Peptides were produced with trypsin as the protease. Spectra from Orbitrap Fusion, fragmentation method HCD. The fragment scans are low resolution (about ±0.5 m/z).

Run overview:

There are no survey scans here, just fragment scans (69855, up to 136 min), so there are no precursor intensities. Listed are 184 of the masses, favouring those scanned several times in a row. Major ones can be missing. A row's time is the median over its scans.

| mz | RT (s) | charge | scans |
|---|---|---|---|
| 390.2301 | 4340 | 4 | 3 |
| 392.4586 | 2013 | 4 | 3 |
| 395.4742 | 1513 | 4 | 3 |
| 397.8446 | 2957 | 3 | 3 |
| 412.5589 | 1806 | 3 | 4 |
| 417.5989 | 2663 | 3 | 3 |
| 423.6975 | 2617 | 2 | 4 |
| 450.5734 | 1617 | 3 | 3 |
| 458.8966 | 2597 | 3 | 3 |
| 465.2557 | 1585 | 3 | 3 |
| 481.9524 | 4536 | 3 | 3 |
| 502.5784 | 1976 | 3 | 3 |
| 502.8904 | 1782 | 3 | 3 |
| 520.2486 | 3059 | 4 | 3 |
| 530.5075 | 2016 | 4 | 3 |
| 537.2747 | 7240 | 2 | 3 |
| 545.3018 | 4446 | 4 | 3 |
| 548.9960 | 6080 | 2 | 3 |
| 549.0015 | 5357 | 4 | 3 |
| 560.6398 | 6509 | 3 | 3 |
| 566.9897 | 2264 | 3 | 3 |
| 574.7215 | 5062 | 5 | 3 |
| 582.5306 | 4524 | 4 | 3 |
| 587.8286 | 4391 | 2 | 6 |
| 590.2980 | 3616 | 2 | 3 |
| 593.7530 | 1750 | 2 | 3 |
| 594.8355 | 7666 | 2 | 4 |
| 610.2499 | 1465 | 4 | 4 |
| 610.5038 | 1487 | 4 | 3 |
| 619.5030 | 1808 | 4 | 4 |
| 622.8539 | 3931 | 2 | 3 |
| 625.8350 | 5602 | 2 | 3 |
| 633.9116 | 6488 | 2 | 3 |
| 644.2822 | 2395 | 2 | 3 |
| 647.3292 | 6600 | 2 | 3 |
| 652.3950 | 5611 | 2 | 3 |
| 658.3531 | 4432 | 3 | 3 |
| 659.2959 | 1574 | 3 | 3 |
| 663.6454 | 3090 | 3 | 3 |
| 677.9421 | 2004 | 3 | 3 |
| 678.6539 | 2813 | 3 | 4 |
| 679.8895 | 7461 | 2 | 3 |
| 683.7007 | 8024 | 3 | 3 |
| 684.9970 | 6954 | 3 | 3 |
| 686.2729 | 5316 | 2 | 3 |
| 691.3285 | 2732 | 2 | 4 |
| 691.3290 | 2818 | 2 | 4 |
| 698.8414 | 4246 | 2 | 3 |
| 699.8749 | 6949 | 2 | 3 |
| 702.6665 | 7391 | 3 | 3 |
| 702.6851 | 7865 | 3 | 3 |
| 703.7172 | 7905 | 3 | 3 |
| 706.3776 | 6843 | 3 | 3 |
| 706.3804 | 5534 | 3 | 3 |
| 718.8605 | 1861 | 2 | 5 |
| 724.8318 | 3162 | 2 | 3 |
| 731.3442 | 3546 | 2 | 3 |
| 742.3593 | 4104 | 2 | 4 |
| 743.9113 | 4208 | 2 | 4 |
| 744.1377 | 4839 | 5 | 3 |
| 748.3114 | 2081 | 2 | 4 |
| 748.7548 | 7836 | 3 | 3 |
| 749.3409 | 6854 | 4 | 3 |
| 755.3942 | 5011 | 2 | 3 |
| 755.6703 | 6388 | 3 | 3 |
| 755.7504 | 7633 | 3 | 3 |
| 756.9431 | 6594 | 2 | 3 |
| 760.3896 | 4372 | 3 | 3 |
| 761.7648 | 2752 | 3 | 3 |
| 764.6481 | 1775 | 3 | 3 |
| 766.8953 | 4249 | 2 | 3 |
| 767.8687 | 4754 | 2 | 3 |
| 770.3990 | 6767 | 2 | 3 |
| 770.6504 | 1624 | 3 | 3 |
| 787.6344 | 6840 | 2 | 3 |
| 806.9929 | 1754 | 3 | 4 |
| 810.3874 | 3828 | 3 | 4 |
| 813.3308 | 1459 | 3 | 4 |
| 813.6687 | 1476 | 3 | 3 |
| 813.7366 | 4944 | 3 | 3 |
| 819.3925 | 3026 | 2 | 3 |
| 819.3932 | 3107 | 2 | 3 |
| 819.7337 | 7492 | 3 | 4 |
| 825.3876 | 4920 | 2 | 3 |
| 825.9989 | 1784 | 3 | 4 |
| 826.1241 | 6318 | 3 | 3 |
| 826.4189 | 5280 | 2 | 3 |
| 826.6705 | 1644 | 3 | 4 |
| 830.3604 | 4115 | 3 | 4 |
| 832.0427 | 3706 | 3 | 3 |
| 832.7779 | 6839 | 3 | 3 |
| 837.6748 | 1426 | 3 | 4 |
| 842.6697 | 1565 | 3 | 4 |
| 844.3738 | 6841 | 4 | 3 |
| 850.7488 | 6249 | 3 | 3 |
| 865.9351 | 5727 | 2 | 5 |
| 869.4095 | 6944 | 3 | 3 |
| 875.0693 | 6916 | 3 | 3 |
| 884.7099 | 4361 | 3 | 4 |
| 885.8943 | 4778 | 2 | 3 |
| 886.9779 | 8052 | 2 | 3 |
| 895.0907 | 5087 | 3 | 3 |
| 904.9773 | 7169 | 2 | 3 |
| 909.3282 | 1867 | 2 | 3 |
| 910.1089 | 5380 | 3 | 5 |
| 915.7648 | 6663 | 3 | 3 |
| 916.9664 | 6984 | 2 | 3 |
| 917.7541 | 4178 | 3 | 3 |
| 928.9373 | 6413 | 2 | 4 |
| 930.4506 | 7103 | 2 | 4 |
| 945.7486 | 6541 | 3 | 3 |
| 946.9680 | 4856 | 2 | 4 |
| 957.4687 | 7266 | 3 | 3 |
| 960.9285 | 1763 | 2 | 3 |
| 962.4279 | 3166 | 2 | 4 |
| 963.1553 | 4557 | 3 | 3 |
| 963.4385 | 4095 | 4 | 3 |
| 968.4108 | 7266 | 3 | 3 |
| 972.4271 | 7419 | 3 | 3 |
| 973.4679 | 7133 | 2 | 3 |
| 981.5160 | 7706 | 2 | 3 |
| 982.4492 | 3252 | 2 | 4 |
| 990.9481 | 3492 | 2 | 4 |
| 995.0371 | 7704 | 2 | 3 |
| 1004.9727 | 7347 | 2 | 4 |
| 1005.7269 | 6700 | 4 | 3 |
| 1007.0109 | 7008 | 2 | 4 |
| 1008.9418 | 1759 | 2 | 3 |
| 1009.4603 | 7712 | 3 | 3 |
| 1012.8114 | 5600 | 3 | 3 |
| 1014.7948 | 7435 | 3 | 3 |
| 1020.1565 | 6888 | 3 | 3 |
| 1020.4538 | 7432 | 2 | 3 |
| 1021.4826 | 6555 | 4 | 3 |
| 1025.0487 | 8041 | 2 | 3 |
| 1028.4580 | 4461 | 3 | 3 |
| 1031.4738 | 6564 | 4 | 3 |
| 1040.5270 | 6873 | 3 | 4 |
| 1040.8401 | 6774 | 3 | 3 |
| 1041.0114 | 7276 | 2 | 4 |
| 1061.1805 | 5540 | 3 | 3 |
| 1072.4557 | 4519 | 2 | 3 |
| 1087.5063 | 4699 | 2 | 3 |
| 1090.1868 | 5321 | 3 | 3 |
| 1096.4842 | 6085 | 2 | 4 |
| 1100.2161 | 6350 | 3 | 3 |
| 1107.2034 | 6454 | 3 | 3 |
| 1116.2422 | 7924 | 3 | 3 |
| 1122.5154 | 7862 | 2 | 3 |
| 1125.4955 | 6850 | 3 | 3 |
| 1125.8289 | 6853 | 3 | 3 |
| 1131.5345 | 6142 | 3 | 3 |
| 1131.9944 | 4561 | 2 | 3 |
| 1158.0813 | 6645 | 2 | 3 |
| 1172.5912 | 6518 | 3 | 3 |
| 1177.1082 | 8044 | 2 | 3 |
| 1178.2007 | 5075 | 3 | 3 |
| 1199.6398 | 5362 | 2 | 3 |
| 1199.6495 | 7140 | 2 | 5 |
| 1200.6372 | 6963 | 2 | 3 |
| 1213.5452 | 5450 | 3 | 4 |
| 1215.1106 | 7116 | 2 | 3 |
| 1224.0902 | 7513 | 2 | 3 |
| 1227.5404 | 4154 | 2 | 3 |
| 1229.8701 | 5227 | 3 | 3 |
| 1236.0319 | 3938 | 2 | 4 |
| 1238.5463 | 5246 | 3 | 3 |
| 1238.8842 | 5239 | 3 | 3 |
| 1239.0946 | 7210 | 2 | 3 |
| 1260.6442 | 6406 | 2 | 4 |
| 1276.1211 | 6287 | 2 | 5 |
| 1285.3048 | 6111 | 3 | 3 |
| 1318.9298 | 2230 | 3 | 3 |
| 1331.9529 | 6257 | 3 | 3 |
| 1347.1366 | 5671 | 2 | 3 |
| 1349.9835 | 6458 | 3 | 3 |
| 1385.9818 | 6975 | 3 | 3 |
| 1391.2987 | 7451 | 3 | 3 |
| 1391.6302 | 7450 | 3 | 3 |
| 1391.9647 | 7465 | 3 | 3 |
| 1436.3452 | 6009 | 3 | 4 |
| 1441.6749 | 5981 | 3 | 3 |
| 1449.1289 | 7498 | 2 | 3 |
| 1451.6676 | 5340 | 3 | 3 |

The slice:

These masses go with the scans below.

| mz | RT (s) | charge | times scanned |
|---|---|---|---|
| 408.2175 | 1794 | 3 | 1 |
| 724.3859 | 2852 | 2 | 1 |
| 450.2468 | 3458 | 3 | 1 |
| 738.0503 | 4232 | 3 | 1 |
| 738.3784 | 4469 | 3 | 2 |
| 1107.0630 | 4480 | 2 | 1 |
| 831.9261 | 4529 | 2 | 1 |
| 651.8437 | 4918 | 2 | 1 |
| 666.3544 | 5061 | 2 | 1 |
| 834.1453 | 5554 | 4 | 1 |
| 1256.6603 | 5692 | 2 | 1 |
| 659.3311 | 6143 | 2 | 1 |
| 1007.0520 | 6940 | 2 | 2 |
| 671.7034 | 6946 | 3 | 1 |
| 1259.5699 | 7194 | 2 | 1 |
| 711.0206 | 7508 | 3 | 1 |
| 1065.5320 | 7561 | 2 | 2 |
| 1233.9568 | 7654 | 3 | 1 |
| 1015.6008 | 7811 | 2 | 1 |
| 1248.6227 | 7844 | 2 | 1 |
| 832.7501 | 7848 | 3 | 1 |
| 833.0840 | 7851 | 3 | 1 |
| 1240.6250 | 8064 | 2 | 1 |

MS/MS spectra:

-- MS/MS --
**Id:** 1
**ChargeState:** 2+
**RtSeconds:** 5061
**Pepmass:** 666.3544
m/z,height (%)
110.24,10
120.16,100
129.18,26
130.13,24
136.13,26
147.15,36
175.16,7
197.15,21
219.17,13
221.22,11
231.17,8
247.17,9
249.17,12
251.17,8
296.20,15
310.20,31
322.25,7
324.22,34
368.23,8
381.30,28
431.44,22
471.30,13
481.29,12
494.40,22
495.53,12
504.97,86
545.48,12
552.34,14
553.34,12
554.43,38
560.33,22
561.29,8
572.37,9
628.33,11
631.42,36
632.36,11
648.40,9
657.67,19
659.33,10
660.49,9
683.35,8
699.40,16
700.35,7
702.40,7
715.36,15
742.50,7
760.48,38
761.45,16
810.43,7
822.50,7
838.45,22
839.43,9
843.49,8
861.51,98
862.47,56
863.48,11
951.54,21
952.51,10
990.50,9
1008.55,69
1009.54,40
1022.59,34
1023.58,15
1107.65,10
Matched peaks:
147.15 y1 +K
310.20 y2 +Y
381.30 y3 +A
494.40 y4 +L
631.42 y5 +H
760.48 y6 +E
861.51 y7 +T
431.44 y7²⁺
1008.55 y8 +F
504.97 y8²⁺
1107.65 y9 +V
554.43 y9²⁺
324.22 b3 +[-17.0265]-QIV
471.30 b4 +F
572.37 b5 +T
838.45 b7 +EH
951.54 b8 +L
1022.59 b9 +A
129.18 y1-H2O
742.50 y6-H2O
843.49 y7-H2O
683.35 b6-H2O
197.15 a2
296.20 a3
810.43 a7
657.67 precursor-H2O²⁺
110.24 imm H
120.16 imm F
136.13 imm Y
632.36 y5 M+1
761.45 y6 M+1
839.43 b7 M+1
862.47 y7 M+1
952.51 b8 M+1
1009.54 y8 M+1
1023.58 b9 M+1
Peptide candidates:
1. [-17.0265]-QIVFTEHLAYK: 99%

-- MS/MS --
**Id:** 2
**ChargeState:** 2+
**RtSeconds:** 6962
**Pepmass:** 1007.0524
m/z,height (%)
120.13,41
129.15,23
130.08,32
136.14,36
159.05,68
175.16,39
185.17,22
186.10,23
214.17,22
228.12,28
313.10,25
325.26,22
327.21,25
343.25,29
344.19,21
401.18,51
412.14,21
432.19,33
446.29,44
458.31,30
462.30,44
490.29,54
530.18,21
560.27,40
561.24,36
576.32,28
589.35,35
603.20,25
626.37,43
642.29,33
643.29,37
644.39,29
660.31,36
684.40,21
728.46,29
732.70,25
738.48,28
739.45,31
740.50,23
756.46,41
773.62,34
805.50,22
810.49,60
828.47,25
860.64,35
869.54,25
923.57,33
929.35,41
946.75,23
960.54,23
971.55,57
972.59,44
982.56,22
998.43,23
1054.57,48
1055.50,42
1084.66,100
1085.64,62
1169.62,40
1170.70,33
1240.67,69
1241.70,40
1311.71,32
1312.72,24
Matched peaks:
175.16 y1 +R
458.31 y4 +VLA
728.46 y7 +QAA
971.55 y9 +NE
1084.66 y10 +I
1240.67 y12 +GV
401.18 b3 +TLW
660.31 b5 +MQ
929.35 b8 +LGV
228.12 y2-H2O
642.29 b5-H2O
643.29 b5-NH3
159.05 imm W
972.59 y9 M+1
1085.64 y10 M+1
1241.70 y12 M+1
Peptide candidates:
1. TLWMQLGVINEQAAVLAR: 90%

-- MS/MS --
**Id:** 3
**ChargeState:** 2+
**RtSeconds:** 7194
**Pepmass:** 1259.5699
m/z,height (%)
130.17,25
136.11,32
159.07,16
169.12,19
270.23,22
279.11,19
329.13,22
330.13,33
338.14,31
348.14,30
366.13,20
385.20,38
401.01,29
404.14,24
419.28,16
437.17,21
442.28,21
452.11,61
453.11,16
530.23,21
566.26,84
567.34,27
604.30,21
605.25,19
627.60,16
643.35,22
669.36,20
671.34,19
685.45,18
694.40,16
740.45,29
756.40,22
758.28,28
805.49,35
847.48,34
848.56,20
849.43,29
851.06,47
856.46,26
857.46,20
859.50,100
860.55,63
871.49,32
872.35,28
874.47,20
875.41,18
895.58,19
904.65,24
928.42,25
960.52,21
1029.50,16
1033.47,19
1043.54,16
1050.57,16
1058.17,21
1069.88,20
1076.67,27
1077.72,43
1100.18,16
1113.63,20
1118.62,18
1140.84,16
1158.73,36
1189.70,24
Matched peaks: none
Peptide candidates: no peptide assigned

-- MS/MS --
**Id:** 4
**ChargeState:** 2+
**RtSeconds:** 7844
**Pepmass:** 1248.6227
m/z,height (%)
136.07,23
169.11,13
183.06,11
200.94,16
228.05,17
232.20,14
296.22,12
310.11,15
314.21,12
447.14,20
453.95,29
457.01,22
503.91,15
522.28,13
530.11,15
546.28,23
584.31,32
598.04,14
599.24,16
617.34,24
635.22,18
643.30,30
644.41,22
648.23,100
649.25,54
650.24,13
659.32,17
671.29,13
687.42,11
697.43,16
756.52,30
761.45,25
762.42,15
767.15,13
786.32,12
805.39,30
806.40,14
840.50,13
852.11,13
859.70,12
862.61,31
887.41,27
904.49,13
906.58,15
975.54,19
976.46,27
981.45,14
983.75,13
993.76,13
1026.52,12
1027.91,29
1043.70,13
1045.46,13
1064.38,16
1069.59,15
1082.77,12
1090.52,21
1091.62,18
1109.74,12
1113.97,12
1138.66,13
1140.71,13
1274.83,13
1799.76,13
Matched peaks:
232.20 y2 +GR
648.23 y6
761.45 y7 +L
862.61 y8 +T
975.54 y9 +L
1090.52 y10 +D
200.94 b2 +EA
314.21 b3 +L
635.22 b6 +YSA
183.06 b2-H2O
296.22 b3-H2O
546.28 b5-H2O
617.34 b6-H2O
136.07 imm Y
649.25 y6 M+1
762.42 y7 M+1
1091.62 y10 M+1
Peptide candidates:
1. EALYSAPYDAVILDLTLPGM[+15.9949]DGR: 25%
2. EALYSAPYDAVILDLTLP[+15.9949]GMDGR: 15%
3. none of these: 60%

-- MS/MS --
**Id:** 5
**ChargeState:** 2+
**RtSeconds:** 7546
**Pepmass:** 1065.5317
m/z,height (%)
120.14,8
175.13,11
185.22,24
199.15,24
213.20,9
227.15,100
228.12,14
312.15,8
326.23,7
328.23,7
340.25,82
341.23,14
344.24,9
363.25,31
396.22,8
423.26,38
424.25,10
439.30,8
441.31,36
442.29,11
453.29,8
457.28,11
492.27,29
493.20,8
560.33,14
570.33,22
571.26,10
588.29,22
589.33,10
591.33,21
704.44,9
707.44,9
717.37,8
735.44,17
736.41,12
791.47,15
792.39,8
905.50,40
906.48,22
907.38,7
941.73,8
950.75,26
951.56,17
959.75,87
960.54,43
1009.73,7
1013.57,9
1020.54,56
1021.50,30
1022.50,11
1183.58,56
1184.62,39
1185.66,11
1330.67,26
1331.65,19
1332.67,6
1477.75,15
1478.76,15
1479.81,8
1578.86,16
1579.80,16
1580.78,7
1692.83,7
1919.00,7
Matched peaks:
175.13 y1 +R
363.25 y3 +GM
492.27 y4 +E
591.33 y5 +V
704.44 y6 +L
791.47 y7 +S
905.50 y8 +N
1020.54 y9 +D
1183.58 y10 +Y
1330.67 y11 +F
1477.75 y12 +F
1578.86 y13 +T
959.75 y16²⁺ +PEL
213.20 b2 +IV
439.30 b4 +PE
185.22 a2
120.14 imm F
493.20 y4 M+1
792.39 y7 M+1
906.48 y8 M+1
1021.50 y9 M+1
1184.62 y10 M+1
1331.65 y11 M+1
1478.76 y12 M+1
1579.80 y13 M+1
Peptide candidates:
1. IVPELTFFYDNSLVEGMR: 99%

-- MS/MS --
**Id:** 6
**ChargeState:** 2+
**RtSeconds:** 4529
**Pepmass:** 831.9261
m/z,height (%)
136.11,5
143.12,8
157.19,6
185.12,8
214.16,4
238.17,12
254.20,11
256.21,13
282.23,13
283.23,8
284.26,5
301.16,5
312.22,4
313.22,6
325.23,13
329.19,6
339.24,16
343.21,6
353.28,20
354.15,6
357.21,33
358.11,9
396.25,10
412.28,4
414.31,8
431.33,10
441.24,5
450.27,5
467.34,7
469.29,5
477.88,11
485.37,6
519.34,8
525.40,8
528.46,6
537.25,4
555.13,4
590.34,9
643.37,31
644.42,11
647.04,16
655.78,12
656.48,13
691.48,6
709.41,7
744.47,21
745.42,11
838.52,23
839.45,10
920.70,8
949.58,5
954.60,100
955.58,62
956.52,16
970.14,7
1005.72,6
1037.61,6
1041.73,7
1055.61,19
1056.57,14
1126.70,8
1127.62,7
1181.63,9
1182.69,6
Matched peaks:
431.33 y3 +QQR
643.37 y5 +PD
744.47 y6 +T
954.60 y8 +PI
477.88 y8²⁺
1055.61 y9 +T
1126.70 y10 +A
282.23 b3 +[-17.0265]-QGI
353.28 b4 +A
450.27 b5 +P
537.25 b6 +S
709.41 b8 +AT
157.19 y1-H2O
414.31 y3-NH3
1037.61 y9-H2O
647.04 y12-H2O²⁺
519.34 b6-H2O
590.34 b7-H2O
254.20 a3
325.23 a4
354.15 b4 M+1
644.42 y5 M+1
745.42 y6 M+1
955.58 y8 M+1
1056.57 y9 M+1
1127.62 y10 M+1
Peptide candidates:
1. [-17.0265]-QGIAPSATPITPDQQR: 99%

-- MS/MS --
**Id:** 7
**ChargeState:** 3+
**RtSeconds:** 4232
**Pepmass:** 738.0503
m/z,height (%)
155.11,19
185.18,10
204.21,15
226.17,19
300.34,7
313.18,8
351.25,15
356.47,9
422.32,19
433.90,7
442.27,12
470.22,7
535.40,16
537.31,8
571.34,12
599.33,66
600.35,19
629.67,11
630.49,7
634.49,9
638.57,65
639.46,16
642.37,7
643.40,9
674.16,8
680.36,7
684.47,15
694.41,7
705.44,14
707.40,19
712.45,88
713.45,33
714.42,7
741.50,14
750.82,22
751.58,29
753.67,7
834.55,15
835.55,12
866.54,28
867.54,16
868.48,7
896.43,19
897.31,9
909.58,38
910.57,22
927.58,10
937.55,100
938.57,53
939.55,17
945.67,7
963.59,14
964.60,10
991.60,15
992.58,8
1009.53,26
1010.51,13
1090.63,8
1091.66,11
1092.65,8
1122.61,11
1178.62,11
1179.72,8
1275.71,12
Matched peaks:
204.21 y2 +GK
351.25 y3 +F
422.32 y4 +A
535.40 y5 +I
634.49 y6 +V
705.44 y7 +A
834.55 y8 +E
963.59 y9 +E
1091.66 y10 +Q
1178.62 y11 +S
1275.71 y12 +P
638.57 y12²⁺
674.16 y13²⁺ +A
750.82 y15²⁺ +PG
470.22 b4
599.33 b5 +E
300.34 b5²⁺
712.45 b6 +L
866.54 b8 +PG
433.90 b8²⁺
937.55 b9 +A
896.43 b17²⁺
945.67 y9-H2O
537.31 y10-H2O²⁺
694.41 b6-H2O
442.27 a4
571.34 a5
684.47 a6
909.58 a9
600.35 b5 M+1
713.45 b6 M+1
867.54 b8 M+1
938.57 b9 M+1
1092.65 y10 M+1
1179.72 y11 M+1
Peptide candidates:
1. RQANELPGAPSQEEAVIAFGK: 99%

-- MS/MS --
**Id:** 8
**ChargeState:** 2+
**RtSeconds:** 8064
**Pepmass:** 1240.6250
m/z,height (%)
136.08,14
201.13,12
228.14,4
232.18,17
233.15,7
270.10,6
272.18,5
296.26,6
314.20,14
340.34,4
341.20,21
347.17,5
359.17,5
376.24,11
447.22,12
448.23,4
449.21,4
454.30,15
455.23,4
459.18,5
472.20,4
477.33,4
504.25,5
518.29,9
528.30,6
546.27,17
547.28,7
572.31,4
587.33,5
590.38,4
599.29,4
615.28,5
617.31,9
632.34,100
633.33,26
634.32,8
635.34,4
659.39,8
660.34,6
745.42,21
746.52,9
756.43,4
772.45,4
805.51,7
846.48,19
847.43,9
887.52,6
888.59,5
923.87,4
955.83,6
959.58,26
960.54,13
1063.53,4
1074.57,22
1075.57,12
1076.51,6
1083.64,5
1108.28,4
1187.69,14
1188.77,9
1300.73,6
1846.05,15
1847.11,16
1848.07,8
Matched peaks:
232.18 y2 +GR
347.17 y3 +D
632.34 y6 +PGM
745.42 y7 +L
846.48 y8 +T
959.58 y9 +L
1074.57 y10 +D
1187.69 y11 +L
1300.73 y12 +I
1846.05 y17
201.13 b2 +EA
314.20 b3 +L
477.33 b4 +Y
635.34 b6 +SA
518.29 y5-NH3
615.28 y6-NH3
296.26 b3-H2O
459.18 b4-H2O
546.27 b5-H2O
617.31 b6-H2O
1063.53 b10-H2O
449.21 a4
136.08 imm Y
633.33 y6 M+1
746.52 y7 M+1
847.43 y8 M+1
960.54 y9 M+1
1075.57 y10 M+1
1188.77 y11 M+1
1847.11 y17 M+1
Peptide candidates:
1. EALYSAPYDAVILDLTLPGMDGR: 99%

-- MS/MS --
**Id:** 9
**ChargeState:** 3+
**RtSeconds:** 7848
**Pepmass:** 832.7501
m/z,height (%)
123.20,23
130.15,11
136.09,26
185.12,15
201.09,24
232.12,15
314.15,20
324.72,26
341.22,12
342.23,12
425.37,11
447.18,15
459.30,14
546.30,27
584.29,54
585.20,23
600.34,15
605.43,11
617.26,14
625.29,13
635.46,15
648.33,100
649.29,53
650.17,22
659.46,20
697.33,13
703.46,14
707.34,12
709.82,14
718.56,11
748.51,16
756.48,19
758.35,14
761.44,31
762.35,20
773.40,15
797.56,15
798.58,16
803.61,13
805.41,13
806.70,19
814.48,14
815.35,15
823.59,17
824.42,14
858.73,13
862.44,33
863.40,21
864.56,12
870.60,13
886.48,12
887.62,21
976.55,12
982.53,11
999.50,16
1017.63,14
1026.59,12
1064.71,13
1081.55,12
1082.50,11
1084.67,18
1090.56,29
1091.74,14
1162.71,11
Matched peaks:
232.12 y2 +GR
648.33 y6
324.72 y6²⁺
761.44 y7 +L
862.44 y8 +T
1090.56 y10 +DL
201.09 b2 +EA
314.15 b3 +L
635.46 b6 +YSA
1081.55 b10
459.30 b4-H2O
546.30 b5-H2O
982.53 a9
136.09 imm Y
649.29 y6 M+1
762.35 y7 M+1
863.40 y8 M+1
1091.74 y10 M+1
Peptide candidates:
1. EALYSAPYDAVILDLTLPGM[+15.9949]DGR: 25%
2. EALYSAPYDAVILDLTLP[+15.9949]GMDGR: 10%
3. none of these: 65%

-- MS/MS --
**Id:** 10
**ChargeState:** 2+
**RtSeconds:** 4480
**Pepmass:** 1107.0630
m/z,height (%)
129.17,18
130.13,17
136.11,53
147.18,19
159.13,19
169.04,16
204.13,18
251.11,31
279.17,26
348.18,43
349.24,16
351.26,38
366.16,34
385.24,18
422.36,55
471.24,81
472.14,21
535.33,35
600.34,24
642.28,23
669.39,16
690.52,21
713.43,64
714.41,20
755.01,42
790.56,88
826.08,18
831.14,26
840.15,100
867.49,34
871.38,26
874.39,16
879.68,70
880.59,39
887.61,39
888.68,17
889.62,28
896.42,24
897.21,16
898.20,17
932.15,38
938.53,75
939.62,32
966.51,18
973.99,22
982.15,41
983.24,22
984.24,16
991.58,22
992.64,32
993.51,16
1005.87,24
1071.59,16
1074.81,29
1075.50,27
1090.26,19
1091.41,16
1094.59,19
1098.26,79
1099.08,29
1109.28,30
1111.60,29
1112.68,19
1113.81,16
Against scan 7, the neutral mass is about 0.98 Da heavier. Shared peaks include scan 7's y2, y3, y4 and y5.
Matched peaks:
147.18 y1 +K
204.13 y2 +G
351.26 y3 +F
422.36 y4 +A
535.33 y5 +I
471.24 b4
600.34 b5 +E
713.43 b6 +L
867.49 b8 +PG
938.53 b9 +A
690.52 b13²⁺
755.01 b14²⁺ +E
790.56 b15²⁺ +A
840.15 b16²⁺ +V
932.15 b18²⁺ +IA
1094.59 a11
129.17 a1 or y1-H2O
1098.26 precursor-H2O²⁺
472.14 b4 M+1
714.41 b6 M+1
939.62 b9 M+1
Peptide candidates:
1. RQAN[+0.9840]ELPGAPSQEEAVIAFGK: 90%
2. RQ[+0.9840]ANELPGAPSQEEAVIAFGK: 10%

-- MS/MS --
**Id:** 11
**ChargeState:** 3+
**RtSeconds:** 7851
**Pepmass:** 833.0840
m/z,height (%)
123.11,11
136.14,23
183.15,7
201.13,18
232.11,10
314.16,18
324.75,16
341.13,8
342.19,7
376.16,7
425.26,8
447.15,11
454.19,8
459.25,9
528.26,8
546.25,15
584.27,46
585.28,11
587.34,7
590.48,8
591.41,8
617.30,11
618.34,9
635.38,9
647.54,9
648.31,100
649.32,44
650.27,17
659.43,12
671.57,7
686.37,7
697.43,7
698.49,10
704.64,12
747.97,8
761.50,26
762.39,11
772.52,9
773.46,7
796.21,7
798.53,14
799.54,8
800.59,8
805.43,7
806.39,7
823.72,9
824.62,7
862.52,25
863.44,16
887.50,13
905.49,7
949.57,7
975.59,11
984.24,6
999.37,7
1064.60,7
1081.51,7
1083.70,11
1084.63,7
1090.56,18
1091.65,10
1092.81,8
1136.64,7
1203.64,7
Matched peaks:
232.11 y2 +GR
648.31 y6
324.75 y6²⁺
862.52 y8 +TL
975.59 y9 +L
1090.56 y10 +D
1203.64 y11 +L
201.13 b2 +EA
314.16 b3 +L
635.38 b6 +YSA
1081.51 b10
647.54 b12²⁺ +VI
183.15 b2-H2O
459.25 b4-H2O
617.30 b6-H2O
546.25 b5-H2O or y10²⁺
761.50 y7 or b14²⁺
136.14 imm Y
649.32 y6 M+1
863.44 y8 M+1
1091.65 y10 M+1
Peptide candidates:
1. EALYSAPYDAVILDLTLPGM[+15.9949]DGR isolated at M+1: 70%
2. EALYSAPYDAVILDLTLP[+15.9949]GMDGR isolated at M+1: 30%

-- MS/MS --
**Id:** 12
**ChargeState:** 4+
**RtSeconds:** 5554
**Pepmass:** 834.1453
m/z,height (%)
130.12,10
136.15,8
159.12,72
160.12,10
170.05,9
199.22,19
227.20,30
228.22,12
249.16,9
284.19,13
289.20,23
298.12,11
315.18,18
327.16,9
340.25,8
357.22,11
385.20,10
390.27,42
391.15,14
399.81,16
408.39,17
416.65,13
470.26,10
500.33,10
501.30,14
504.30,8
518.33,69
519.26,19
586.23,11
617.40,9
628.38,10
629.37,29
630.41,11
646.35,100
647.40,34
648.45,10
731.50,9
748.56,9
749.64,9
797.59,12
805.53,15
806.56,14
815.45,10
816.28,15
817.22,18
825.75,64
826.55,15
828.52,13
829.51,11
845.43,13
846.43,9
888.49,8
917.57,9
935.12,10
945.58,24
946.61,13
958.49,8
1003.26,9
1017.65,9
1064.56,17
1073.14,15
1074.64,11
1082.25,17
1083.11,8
Matched peaks:
289.20 y3 +GGR
390.27 y4 +T
518.33 y5 +Q
646.35 y6 +Q
945.58 y8 +IW
1074.64 y9 +E
227.20 b2 +LL
470.26 b4 +DQ
617.40 b5 +F
731.50 b6 +N
845.43 b7 +N
1003.26 b17²⁺
500.33 y5-H2O
501.30 y5-NH3
628.38 y6-H2O
815.45 y7-NH3
199.22 a2
1073.14 b19-H2O²⁺ or y19-H2O²⁺
1082.25 y19²⁺ or b19²⁺
136.15 imm Y
159.12 imm W
391.15 y4 M+1
519.26 y5 M+1
647.40 y6 M+1
846.43 b7 M+1
946.61 y8 M+1
Peptide candidates:
1. LLDQFNNPDNPYAHYTTTGPEIWQQTGGR: 99%

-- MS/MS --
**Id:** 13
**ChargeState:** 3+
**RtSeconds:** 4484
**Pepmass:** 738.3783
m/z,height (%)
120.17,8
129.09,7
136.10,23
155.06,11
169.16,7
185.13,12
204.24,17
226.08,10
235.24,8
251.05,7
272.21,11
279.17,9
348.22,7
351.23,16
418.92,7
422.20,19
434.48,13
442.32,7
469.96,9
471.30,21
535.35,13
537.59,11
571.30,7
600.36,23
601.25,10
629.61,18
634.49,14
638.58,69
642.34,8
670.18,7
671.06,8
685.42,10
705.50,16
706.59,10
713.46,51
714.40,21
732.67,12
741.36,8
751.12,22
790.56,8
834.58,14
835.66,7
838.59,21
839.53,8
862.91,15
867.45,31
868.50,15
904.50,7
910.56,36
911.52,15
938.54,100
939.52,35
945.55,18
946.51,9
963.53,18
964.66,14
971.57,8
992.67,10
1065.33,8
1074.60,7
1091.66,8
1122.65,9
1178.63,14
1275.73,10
Same neutral mass as scan 10, in a different charge state and at about the same time. The peaks in common include scan 10's b6, b8, b9, b15²⁺, y2, y3, y4 and y5.
Matched peaks:
204.24 y2 +GK
351.23 y3 +F
422.20 y4 +A
535.35 y5 +I
634.49 y6 +V
705.50 y7 +A
834.58 y8 +E
963.53 y9 +E
1091.66 y10 +Q
1178.63 y11 +S
1275.73 y12 +P
638.58 y12²⁺
751.12 y15²⁺ +PGA
471.30 b4
600.36 b5 +E
713.46 b6 +L
867.45 b8 +PG
434.48 b8²⁺
938.54 b9 +A
469.96 b9²⁺
1122.65 b11 +PS
790.56 b15²⁺
945.55 y9-H2O
1074.60 y10-NH3
629.61 y12-H2O²⁺
685.42 a6
910.56 a9
732.67 precursor-H2O³⁺
120.17 imm F
601.25 b5 M+1
714.40 b6 M+1
835.66 y8 M+1
868.50 b8 M+1
939.52 b9 M+1
964.66 y9 M+1
Peptide candidates:
1. RQAN[+0.9840]ELPGAPSQEEAVIAFGK: 85%
2. RQ[+0.9840]ANELPGAPSQEEAVIAFGK: 10%

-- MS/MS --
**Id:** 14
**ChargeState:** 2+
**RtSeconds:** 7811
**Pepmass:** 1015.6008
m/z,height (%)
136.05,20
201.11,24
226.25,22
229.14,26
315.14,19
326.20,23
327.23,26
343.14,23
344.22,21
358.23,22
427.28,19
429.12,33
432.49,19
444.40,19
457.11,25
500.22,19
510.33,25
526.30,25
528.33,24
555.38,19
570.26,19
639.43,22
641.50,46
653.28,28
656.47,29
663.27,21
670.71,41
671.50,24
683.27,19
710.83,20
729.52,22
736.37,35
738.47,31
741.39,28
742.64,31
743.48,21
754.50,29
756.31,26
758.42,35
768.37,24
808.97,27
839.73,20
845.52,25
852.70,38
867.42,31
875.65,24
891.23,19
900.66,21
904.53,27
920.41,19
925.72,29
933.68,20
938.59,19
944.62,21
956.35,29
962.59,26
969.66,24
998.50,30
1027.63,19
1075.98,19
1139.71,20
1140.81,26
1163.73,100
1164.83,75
Matched peaks:
938.59 y8
1163.73 y11 +PGA
358.23 b3 +LDE
457.11 b4 +V
570.26 b5 +I
641.50 b6 +A
754.50 b7 +L
867.42 b8 +L
736.37 b7-H2O
201.11 a2
229.14 b2 or y2
1164.83 y11 M+1
Peptide candidates:
1. LDEVIALLPGAERPTILPL: 99%

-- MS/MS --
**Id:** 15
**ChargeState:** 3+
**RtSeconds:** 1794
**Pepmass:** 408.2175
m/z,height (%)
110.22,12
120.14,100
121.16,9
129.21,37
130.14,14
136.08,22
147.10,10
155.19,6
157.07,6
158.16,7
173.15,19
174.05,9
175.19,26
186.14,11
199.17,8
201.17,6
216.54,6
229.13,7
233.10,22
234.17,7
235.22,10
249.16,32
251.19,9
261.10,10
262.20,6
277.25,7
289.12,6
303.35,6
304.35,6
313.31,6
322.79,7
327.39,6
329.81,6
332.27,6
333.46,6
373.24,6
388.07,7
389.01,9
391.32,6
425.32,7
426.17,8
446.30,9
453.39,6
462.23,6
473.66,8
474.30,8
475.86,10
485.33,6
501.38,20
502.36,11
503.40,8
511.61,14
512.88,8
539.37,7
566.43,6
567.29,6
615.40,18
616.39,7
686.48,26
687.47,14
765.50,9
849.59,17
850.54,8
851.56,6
Matched peaks: none
Peptide candidates: unassigned

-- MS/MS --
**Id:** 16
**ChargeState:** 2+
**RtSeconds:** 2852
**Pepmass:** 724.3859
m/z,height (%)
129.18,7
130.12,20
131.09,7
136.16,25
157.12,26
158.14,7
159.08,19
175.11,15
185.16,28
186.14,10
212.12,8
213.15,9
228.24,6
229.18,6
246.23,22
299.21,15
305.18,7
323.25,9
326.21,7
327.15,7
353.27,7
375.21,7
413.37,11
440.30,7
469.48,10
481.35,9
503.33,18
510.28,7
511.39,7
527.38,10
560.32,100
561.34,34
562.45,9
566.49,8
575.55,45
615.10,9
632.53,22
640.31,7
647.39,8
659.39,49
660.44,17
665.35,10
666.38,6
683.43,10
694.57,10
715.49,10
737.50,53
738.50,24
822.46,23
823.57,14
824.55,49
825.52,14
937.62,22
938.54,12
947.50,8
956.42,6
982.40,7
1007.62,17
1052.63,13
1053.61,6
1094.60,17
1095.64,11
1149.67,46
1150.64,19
Matched peaks:
175.11 y1 +R
413.37 y3 +TH
527.38 y4 +N
640.31 y5 +I
737.50 y6 +P
824.55 y7 +S
937.62 y8 +L
469.48 y8²⁺
1052.63 y9 +D
1149.67 y10 +P
575.55 y10²⁺
632.53 y11²⁺ +N
185.16 b2 +AI
299.21 b3 +N
511.39 b5 +PD
510.28 y4-NH3
566.49 y10-H2O²⁺
683.43 a7
1007.62 a10
157.12 y1-H2O or a2
715.49 precursor-H2O²⁺
738.50 y6 M+1
825.52 y7 M+1
938.54 y8 M+1
1053.61 y9 M+1
1150.64 y10 M+1
Peptide candidates:
1. AINPDLSPINTHR: 99%

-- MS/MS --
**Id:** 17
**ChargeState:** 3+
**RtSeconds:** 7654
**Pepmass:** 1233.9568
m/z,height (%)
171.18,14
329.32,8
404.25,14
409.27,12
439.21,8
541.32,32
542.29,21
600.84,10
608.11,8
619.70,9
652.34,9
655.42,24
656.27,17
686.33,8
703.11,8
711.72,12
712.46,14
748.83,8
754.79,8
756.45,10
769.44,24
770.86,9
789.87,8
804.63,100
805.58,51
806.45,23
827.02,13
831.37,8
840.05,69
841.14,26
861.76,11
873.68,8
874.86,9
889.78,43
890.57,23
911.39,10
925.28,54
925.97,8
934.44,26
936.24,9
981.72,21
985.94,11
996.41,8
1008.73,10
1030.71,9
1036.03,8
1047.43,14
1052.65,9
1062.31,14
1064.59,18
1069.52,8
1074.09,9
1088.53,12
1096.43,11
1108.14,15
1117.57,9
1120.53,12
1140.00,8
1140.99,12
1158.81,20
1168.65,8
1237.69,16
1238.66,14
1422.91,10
Matched peaks:
404.25 y3 +TQR
541.32 y4 +H
769.44 y6 +LN[+0.9840]
1237.69 y10
1047.43 y19²⁺
409.27 b4
934.44 b9
804.63 b15²⁺
840.05 b16²⁺ +A
889.78 b17²⁺ +V
925.28 b18²⁺ +A
981.72 b19²⁺ +L
171.18 a2
1140.00 b22²⁺ or y21²⁺
1238.66 y10 M+1
Peptide candidates:
1. TPPLGPQDQPDYLNAAVALETSLAPEELLN[+0.9840]HTQR: 85%
2. none of these: 15%

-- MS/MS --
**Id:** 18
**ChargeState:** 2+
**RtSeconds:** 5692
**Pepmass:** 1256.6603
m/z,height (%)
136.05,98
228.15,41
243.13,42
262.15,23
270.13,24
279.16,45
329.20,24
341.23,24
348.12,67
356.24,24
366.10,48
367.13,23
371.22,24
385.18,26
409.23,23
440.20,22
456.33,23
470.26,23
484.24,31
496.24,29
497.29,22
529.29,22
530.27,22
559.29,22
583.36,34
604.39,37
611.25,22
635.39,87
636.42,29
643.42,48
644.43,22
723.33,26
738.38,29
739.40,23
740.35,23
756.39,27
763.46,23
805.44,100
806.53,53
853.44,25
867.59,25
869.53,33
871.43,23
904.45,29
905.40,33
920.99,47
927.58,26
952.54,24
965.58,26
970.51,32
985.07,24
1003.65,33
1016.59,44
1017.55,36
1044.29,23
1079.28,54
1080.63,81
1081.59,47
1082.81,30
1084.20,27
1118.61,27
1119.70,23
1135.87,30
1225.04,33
Matched peaks:
262.15 y2 +SR
635.39 y5 +PYL
763.46 y6 +K
1080.63 y9 +GLM[+15.9949]
965.58 y17²⁺
1079.28 y20²⁺ +AGV
1135.87 y21²⁺ +L
243.13 b2 +EL
356.24 b3 +L
484.24 b5 +AG
583.36 b6 +V
869.53 b9 +ATN
970.51 b10 +T
409.23 b4-H2O
952.54 b10-H2O
456.33 a5
136.05 imm Y
1081.59 y9 M+1
Peptide candidates:
1. ELLAGVATNTAYLDGLM[+15.9949]KPYLSR: 90%

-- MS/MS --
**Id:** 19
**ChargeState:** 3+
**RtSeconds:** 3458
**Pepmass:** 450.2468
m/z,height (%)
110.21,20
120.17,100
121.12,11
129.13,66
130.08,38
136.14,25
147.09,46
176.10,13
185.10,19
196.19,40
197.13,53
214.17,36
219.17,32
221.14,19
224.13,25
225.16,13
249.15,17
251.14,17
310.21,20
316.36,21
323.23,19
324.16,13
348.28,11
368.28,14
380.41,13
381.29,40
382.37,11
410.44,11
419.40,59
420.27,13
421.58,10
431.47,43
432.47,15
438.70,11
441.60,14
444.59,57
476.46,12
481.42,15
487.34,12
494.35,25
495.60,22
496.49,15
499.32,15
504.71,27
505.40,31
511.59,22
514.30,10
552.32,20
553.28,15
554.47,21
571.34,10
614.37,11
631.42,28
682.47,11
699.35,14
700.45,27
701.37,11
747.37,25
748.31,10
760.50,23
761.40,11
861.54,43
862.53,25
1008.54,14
Relative to scan 1, the neutral mass is about 17.02 Da heavier. The peaks in common include scan 1's y3, y4, y5, y6, y7, y7²⁺, y8 and y9²⁺.
Matched peaks:
147.09 y1 +K
310.21 y2 +Y
381.29 y3 +A
494.35 y4 +L
631.42 y5 +H
316.36 y5²⁺
760.50 y6 +E
861.54 y7 +T
431.47 y7²⁺
1008.54 y8 +F
554.47 y9²⁺ +V
129.13 y1-H2O
614.37 y5-NH3
323.23 b3-H2O
571.34 b5-H2O
700.45 b6-H2O
419.40 b7-H2O²⁺
214.17 a2
444.59 precursor-H2O³⁺
110.21 imm H
120.17 imm F
136.14 imm Y
382.37 y3 M+1
701.37 b6-H2O M+1
761.40 y6 M+1
862.53 y7 M+1
Peptide candidates:
1. QIVFTEHLAYK: 99%

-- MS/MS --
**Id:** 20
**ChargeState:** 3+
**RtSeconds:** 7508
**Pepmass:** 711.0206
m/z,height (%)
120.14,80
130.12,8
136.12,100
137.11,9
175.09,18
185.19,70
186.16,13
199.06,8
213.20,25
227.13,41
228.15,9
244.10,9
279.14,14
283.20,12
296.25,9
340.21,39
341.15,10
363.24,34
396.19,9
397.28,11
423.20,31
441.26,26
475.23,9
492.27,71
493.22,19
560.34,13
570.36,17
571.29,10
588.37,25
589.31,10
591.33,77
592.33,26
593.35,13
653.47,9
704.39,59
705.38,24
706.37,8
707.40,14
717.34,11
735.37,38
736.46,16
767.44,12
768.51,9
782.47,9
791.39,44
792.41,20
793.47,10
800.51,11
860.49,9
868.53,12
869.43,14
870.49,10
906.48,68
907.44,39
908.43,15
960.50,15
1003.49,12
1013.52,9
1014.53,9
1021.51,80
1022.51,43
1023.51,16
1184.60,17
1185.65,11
Relative to scan 5, this peptide measures about 0.99 Da heavier. Recurring here: that scan's b2, y1, y3, y4, y5, y6 and y7.
Matched peaks:
175.09 y1 +R
363.24 y3 +GM
492.27 y4 +E
591.33 y5 +V
296.25 y5²⁺
704.39 y6 +L
791.39 y7 +S
396.19 y7²⁺
906.48 y8 +N[+0.9840]
1021.51 y9 +D
1184.60 y10 +Y
213.20 b2 +IV
653.47 b6
800.51 b7 +F
475.23 y4-NH3
1003.49 y9-H2O
782.47 b7-H2O
185.19 a2
120.14 imm F
136.12 imm Y
493.22 y4 M+1
592.33 y5 M+1
705.38 y6 M+1
792.41 y7 M+1
907.44 y8 M+1
1022.51 y9 M+1
1185.65 y10 M+1
Peptide candidates:
1. IVPELTFFYDN[+0.9840]SLVEGMR: 98%

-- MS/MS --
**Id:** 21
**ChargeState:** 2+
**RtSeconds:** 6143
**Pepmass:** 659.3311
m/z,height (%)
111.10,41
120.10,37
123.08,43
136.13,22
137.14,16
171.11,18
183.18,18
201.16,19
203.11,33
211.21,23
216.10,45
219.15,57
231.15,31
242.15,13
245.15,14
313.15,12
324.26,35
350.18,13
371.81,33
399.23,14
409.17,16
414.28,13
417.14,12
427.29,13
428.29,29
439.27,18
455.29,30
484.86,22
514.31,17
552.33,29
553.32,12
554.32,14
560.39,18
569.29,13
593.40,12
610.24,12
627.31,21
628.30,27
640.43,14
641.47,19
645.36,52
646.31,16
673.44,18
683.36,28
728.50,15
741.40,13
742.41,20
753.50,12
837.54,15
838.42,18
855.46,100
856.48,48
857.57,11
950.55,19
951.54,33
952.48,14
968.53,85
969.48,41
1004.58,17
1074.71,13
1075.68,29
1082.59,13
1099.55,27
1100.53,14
Matched peaks:
120.10 y1 +T
219.15 y2 +V
350.18 y3 +M
673.44 y6 +PII
216.10 b2 +SQ
417.14 b4 +SN
514.31 b5 +P
645.36 b6 +M
742.41 b7 +P
855.46 b8 +I
968.53 b9 +I
1099.55 b10 +M
201.16 y2-H2O
399.23 b4-H2O
627.31 b6-H2O
628.30 b6-NH3
838.42 b8-NH3
950.55 b9-H2O
951.54 b9-NH3
1082.59 b10-NH3
646.31 b6 M+1
856.48 b8 M+1
952.48 b9-NH3 M+1
969.48 b9 M+1
1100.53 b10 M+1
Peptide candidates:
1. SQSNPMPIIMVT: 99%

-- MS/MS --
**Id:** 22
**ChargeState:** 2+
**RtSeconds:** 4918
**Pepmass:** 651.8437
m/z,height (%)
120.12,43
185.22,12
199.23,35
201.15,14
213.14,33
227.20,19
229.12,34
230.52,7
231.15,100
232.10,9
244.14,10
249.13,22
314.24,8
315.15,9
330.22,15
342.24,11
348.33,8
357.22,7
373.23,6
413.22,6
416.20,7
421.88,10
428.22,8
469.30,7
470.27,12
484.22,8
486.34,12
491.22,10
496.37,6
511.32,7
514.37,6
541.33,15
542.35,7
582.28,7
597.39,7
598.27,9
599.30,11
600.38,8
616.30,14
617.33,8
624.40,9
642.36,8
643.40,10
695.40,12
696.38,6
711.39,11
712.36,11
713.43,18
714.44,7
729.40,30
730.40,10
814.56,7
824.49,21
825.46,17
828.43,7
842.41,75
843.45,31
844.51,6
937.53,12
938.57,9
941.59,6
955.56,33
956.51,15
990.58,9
Matched peaks:
120.12 y1 +T
249.13 y2 +E
348.33 y3 +V
227.20 b2 +LI
342.24 b3 +D
470.27 b4 +Q
541.33 b5 +A
642.36 b6 +T
713.43 b7 +A
842.41 b8 +E
955.56 b9 +I
231.15 y2-H2O
330.22 y3-H2O
624.40 b6-H2O
695.40 b7-H2O
824.49 b8-H2O
937.53 b9-H2O
199.23 a2
314.24 a3
542.35 b5 M+1
714.44 b7 M+1
843.45 b8 M+1
938.57 b9-H2O M+1
956.51 b9 M+1
Peptide candidates:
1. LIDQATAEIVET: 99%

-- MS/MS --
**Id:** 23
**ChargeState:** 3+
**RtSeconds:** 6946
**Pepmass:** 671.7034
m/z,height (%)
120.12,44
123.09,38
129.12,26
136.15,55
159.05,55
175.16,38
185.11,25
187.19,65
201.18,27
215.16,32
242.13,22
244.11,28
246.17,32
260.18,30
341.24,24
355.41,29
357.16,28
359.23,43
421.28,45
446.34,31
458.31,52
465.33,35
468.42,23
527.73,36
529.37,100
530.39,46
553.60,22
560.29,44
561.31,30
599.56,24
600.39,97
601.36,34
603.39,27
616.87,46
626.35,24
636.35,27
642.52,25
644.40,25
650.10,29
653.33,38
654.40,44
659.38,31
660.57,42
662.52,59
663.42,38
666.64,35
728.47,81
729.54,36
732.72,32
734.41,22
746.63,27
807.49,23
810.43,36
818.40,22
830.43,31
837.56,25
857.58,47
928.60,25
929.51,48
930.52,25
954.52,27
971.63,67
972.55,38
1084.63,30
Same neutral mass as scan 2, in a different charge state and at about the same time. Recurring here: scan 2's b8, y1, y4, y7, y9 and y10.
Matched peaks:
175.16 y1 +R
246.17 y2 +A
359.23 y3 +L
458.31 y4 +V
529.37 y5 +A
600.39 y6 +A
728.47 y7 +Q
857.58 y8 +E
971.63 y9 +N
1084.63 y10 +I
215.16 b2 +TL
201.18 b3²⁺ +W
830.43 b7
929.51 b8 +V
341.24 y3-H2O
954.52 y9-NH3
187.19 a2
159.05 imm W
530.39 y5 M+1
601.36 y6 M+1
729.54 y7 M+1
930.52 b8 M+1
972.55 y9 M+1
Peptide candidates:
1. TLWMQLGVINEQAAVLAR: 99%

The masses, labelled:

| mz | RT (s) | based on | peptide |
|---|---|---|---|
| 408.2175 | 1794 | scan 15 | unlabelled |
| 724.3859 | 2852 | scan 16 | AINPDLSPINTHR |
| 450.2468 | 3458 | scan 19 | QIVFTEHLAYK |
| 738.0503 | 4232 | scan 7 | RQANELPGAPSQEEAVIAFGK |
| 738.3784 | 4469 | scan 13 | RQAN[+0.9840]ELPGAPSQEEAVIAFGK (site uncertain) |
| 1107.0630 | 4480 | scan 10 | RQAN[+0.9840]ELPGAPSQEEAVIAFGK (site uncertain) |
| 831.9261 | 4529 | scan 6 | [-17.0265]-QGIAPSATPITPDQQR |
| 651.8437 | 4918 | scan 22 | LIDQATAEIVET |
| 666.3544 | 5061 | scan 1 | [-17.0265]-QIVFTEHLAYK |
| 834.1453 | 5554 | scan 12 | LLDQFNNPDNPYAHYTTTGPEIWQQTGGR |
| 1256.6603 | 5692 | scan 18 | ELLAGVATNTAYLDGLM[+15.9949]KPYLSR |
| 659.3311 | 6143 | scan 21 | SQSNPMPIIMVT |
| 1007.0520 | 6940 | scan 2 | TLWMQLGVINEQAAVLAR |
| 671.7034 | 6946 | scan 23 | TLWMQLGVINEQAAVLAR |
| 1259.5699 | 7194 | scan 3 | unlabelled |
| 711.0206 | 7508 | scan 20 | IVPELTFFYDN[+0.9840]SLVEGMR |
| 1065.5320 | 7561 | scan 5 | IVPELTFFYDNSLVEGMR |
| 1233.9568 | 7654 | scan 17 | TPPLGPQDQPDYLNAAVALETSLAPEELLN[+0.9840]HTQR |
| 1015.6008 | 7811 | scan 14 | LDEVIALLPGAERPTILPL |
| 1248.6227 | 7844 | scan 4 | EALYSAPYDAVILDLTLPGM[+15.9949]DGR (only a guess) |
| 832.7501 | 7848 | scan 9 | EALYSAPYDAVILDLTLPGM[+15.9949]DGR (only a guess) |
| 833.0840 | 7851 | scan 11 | EALYSAPYDAVILDLTLPGM[+15.9949]DGR isolated at M+1 (site uncertain) |
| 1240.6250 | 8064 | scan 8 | EALYSAPYDAVILDLTLPGMDGR |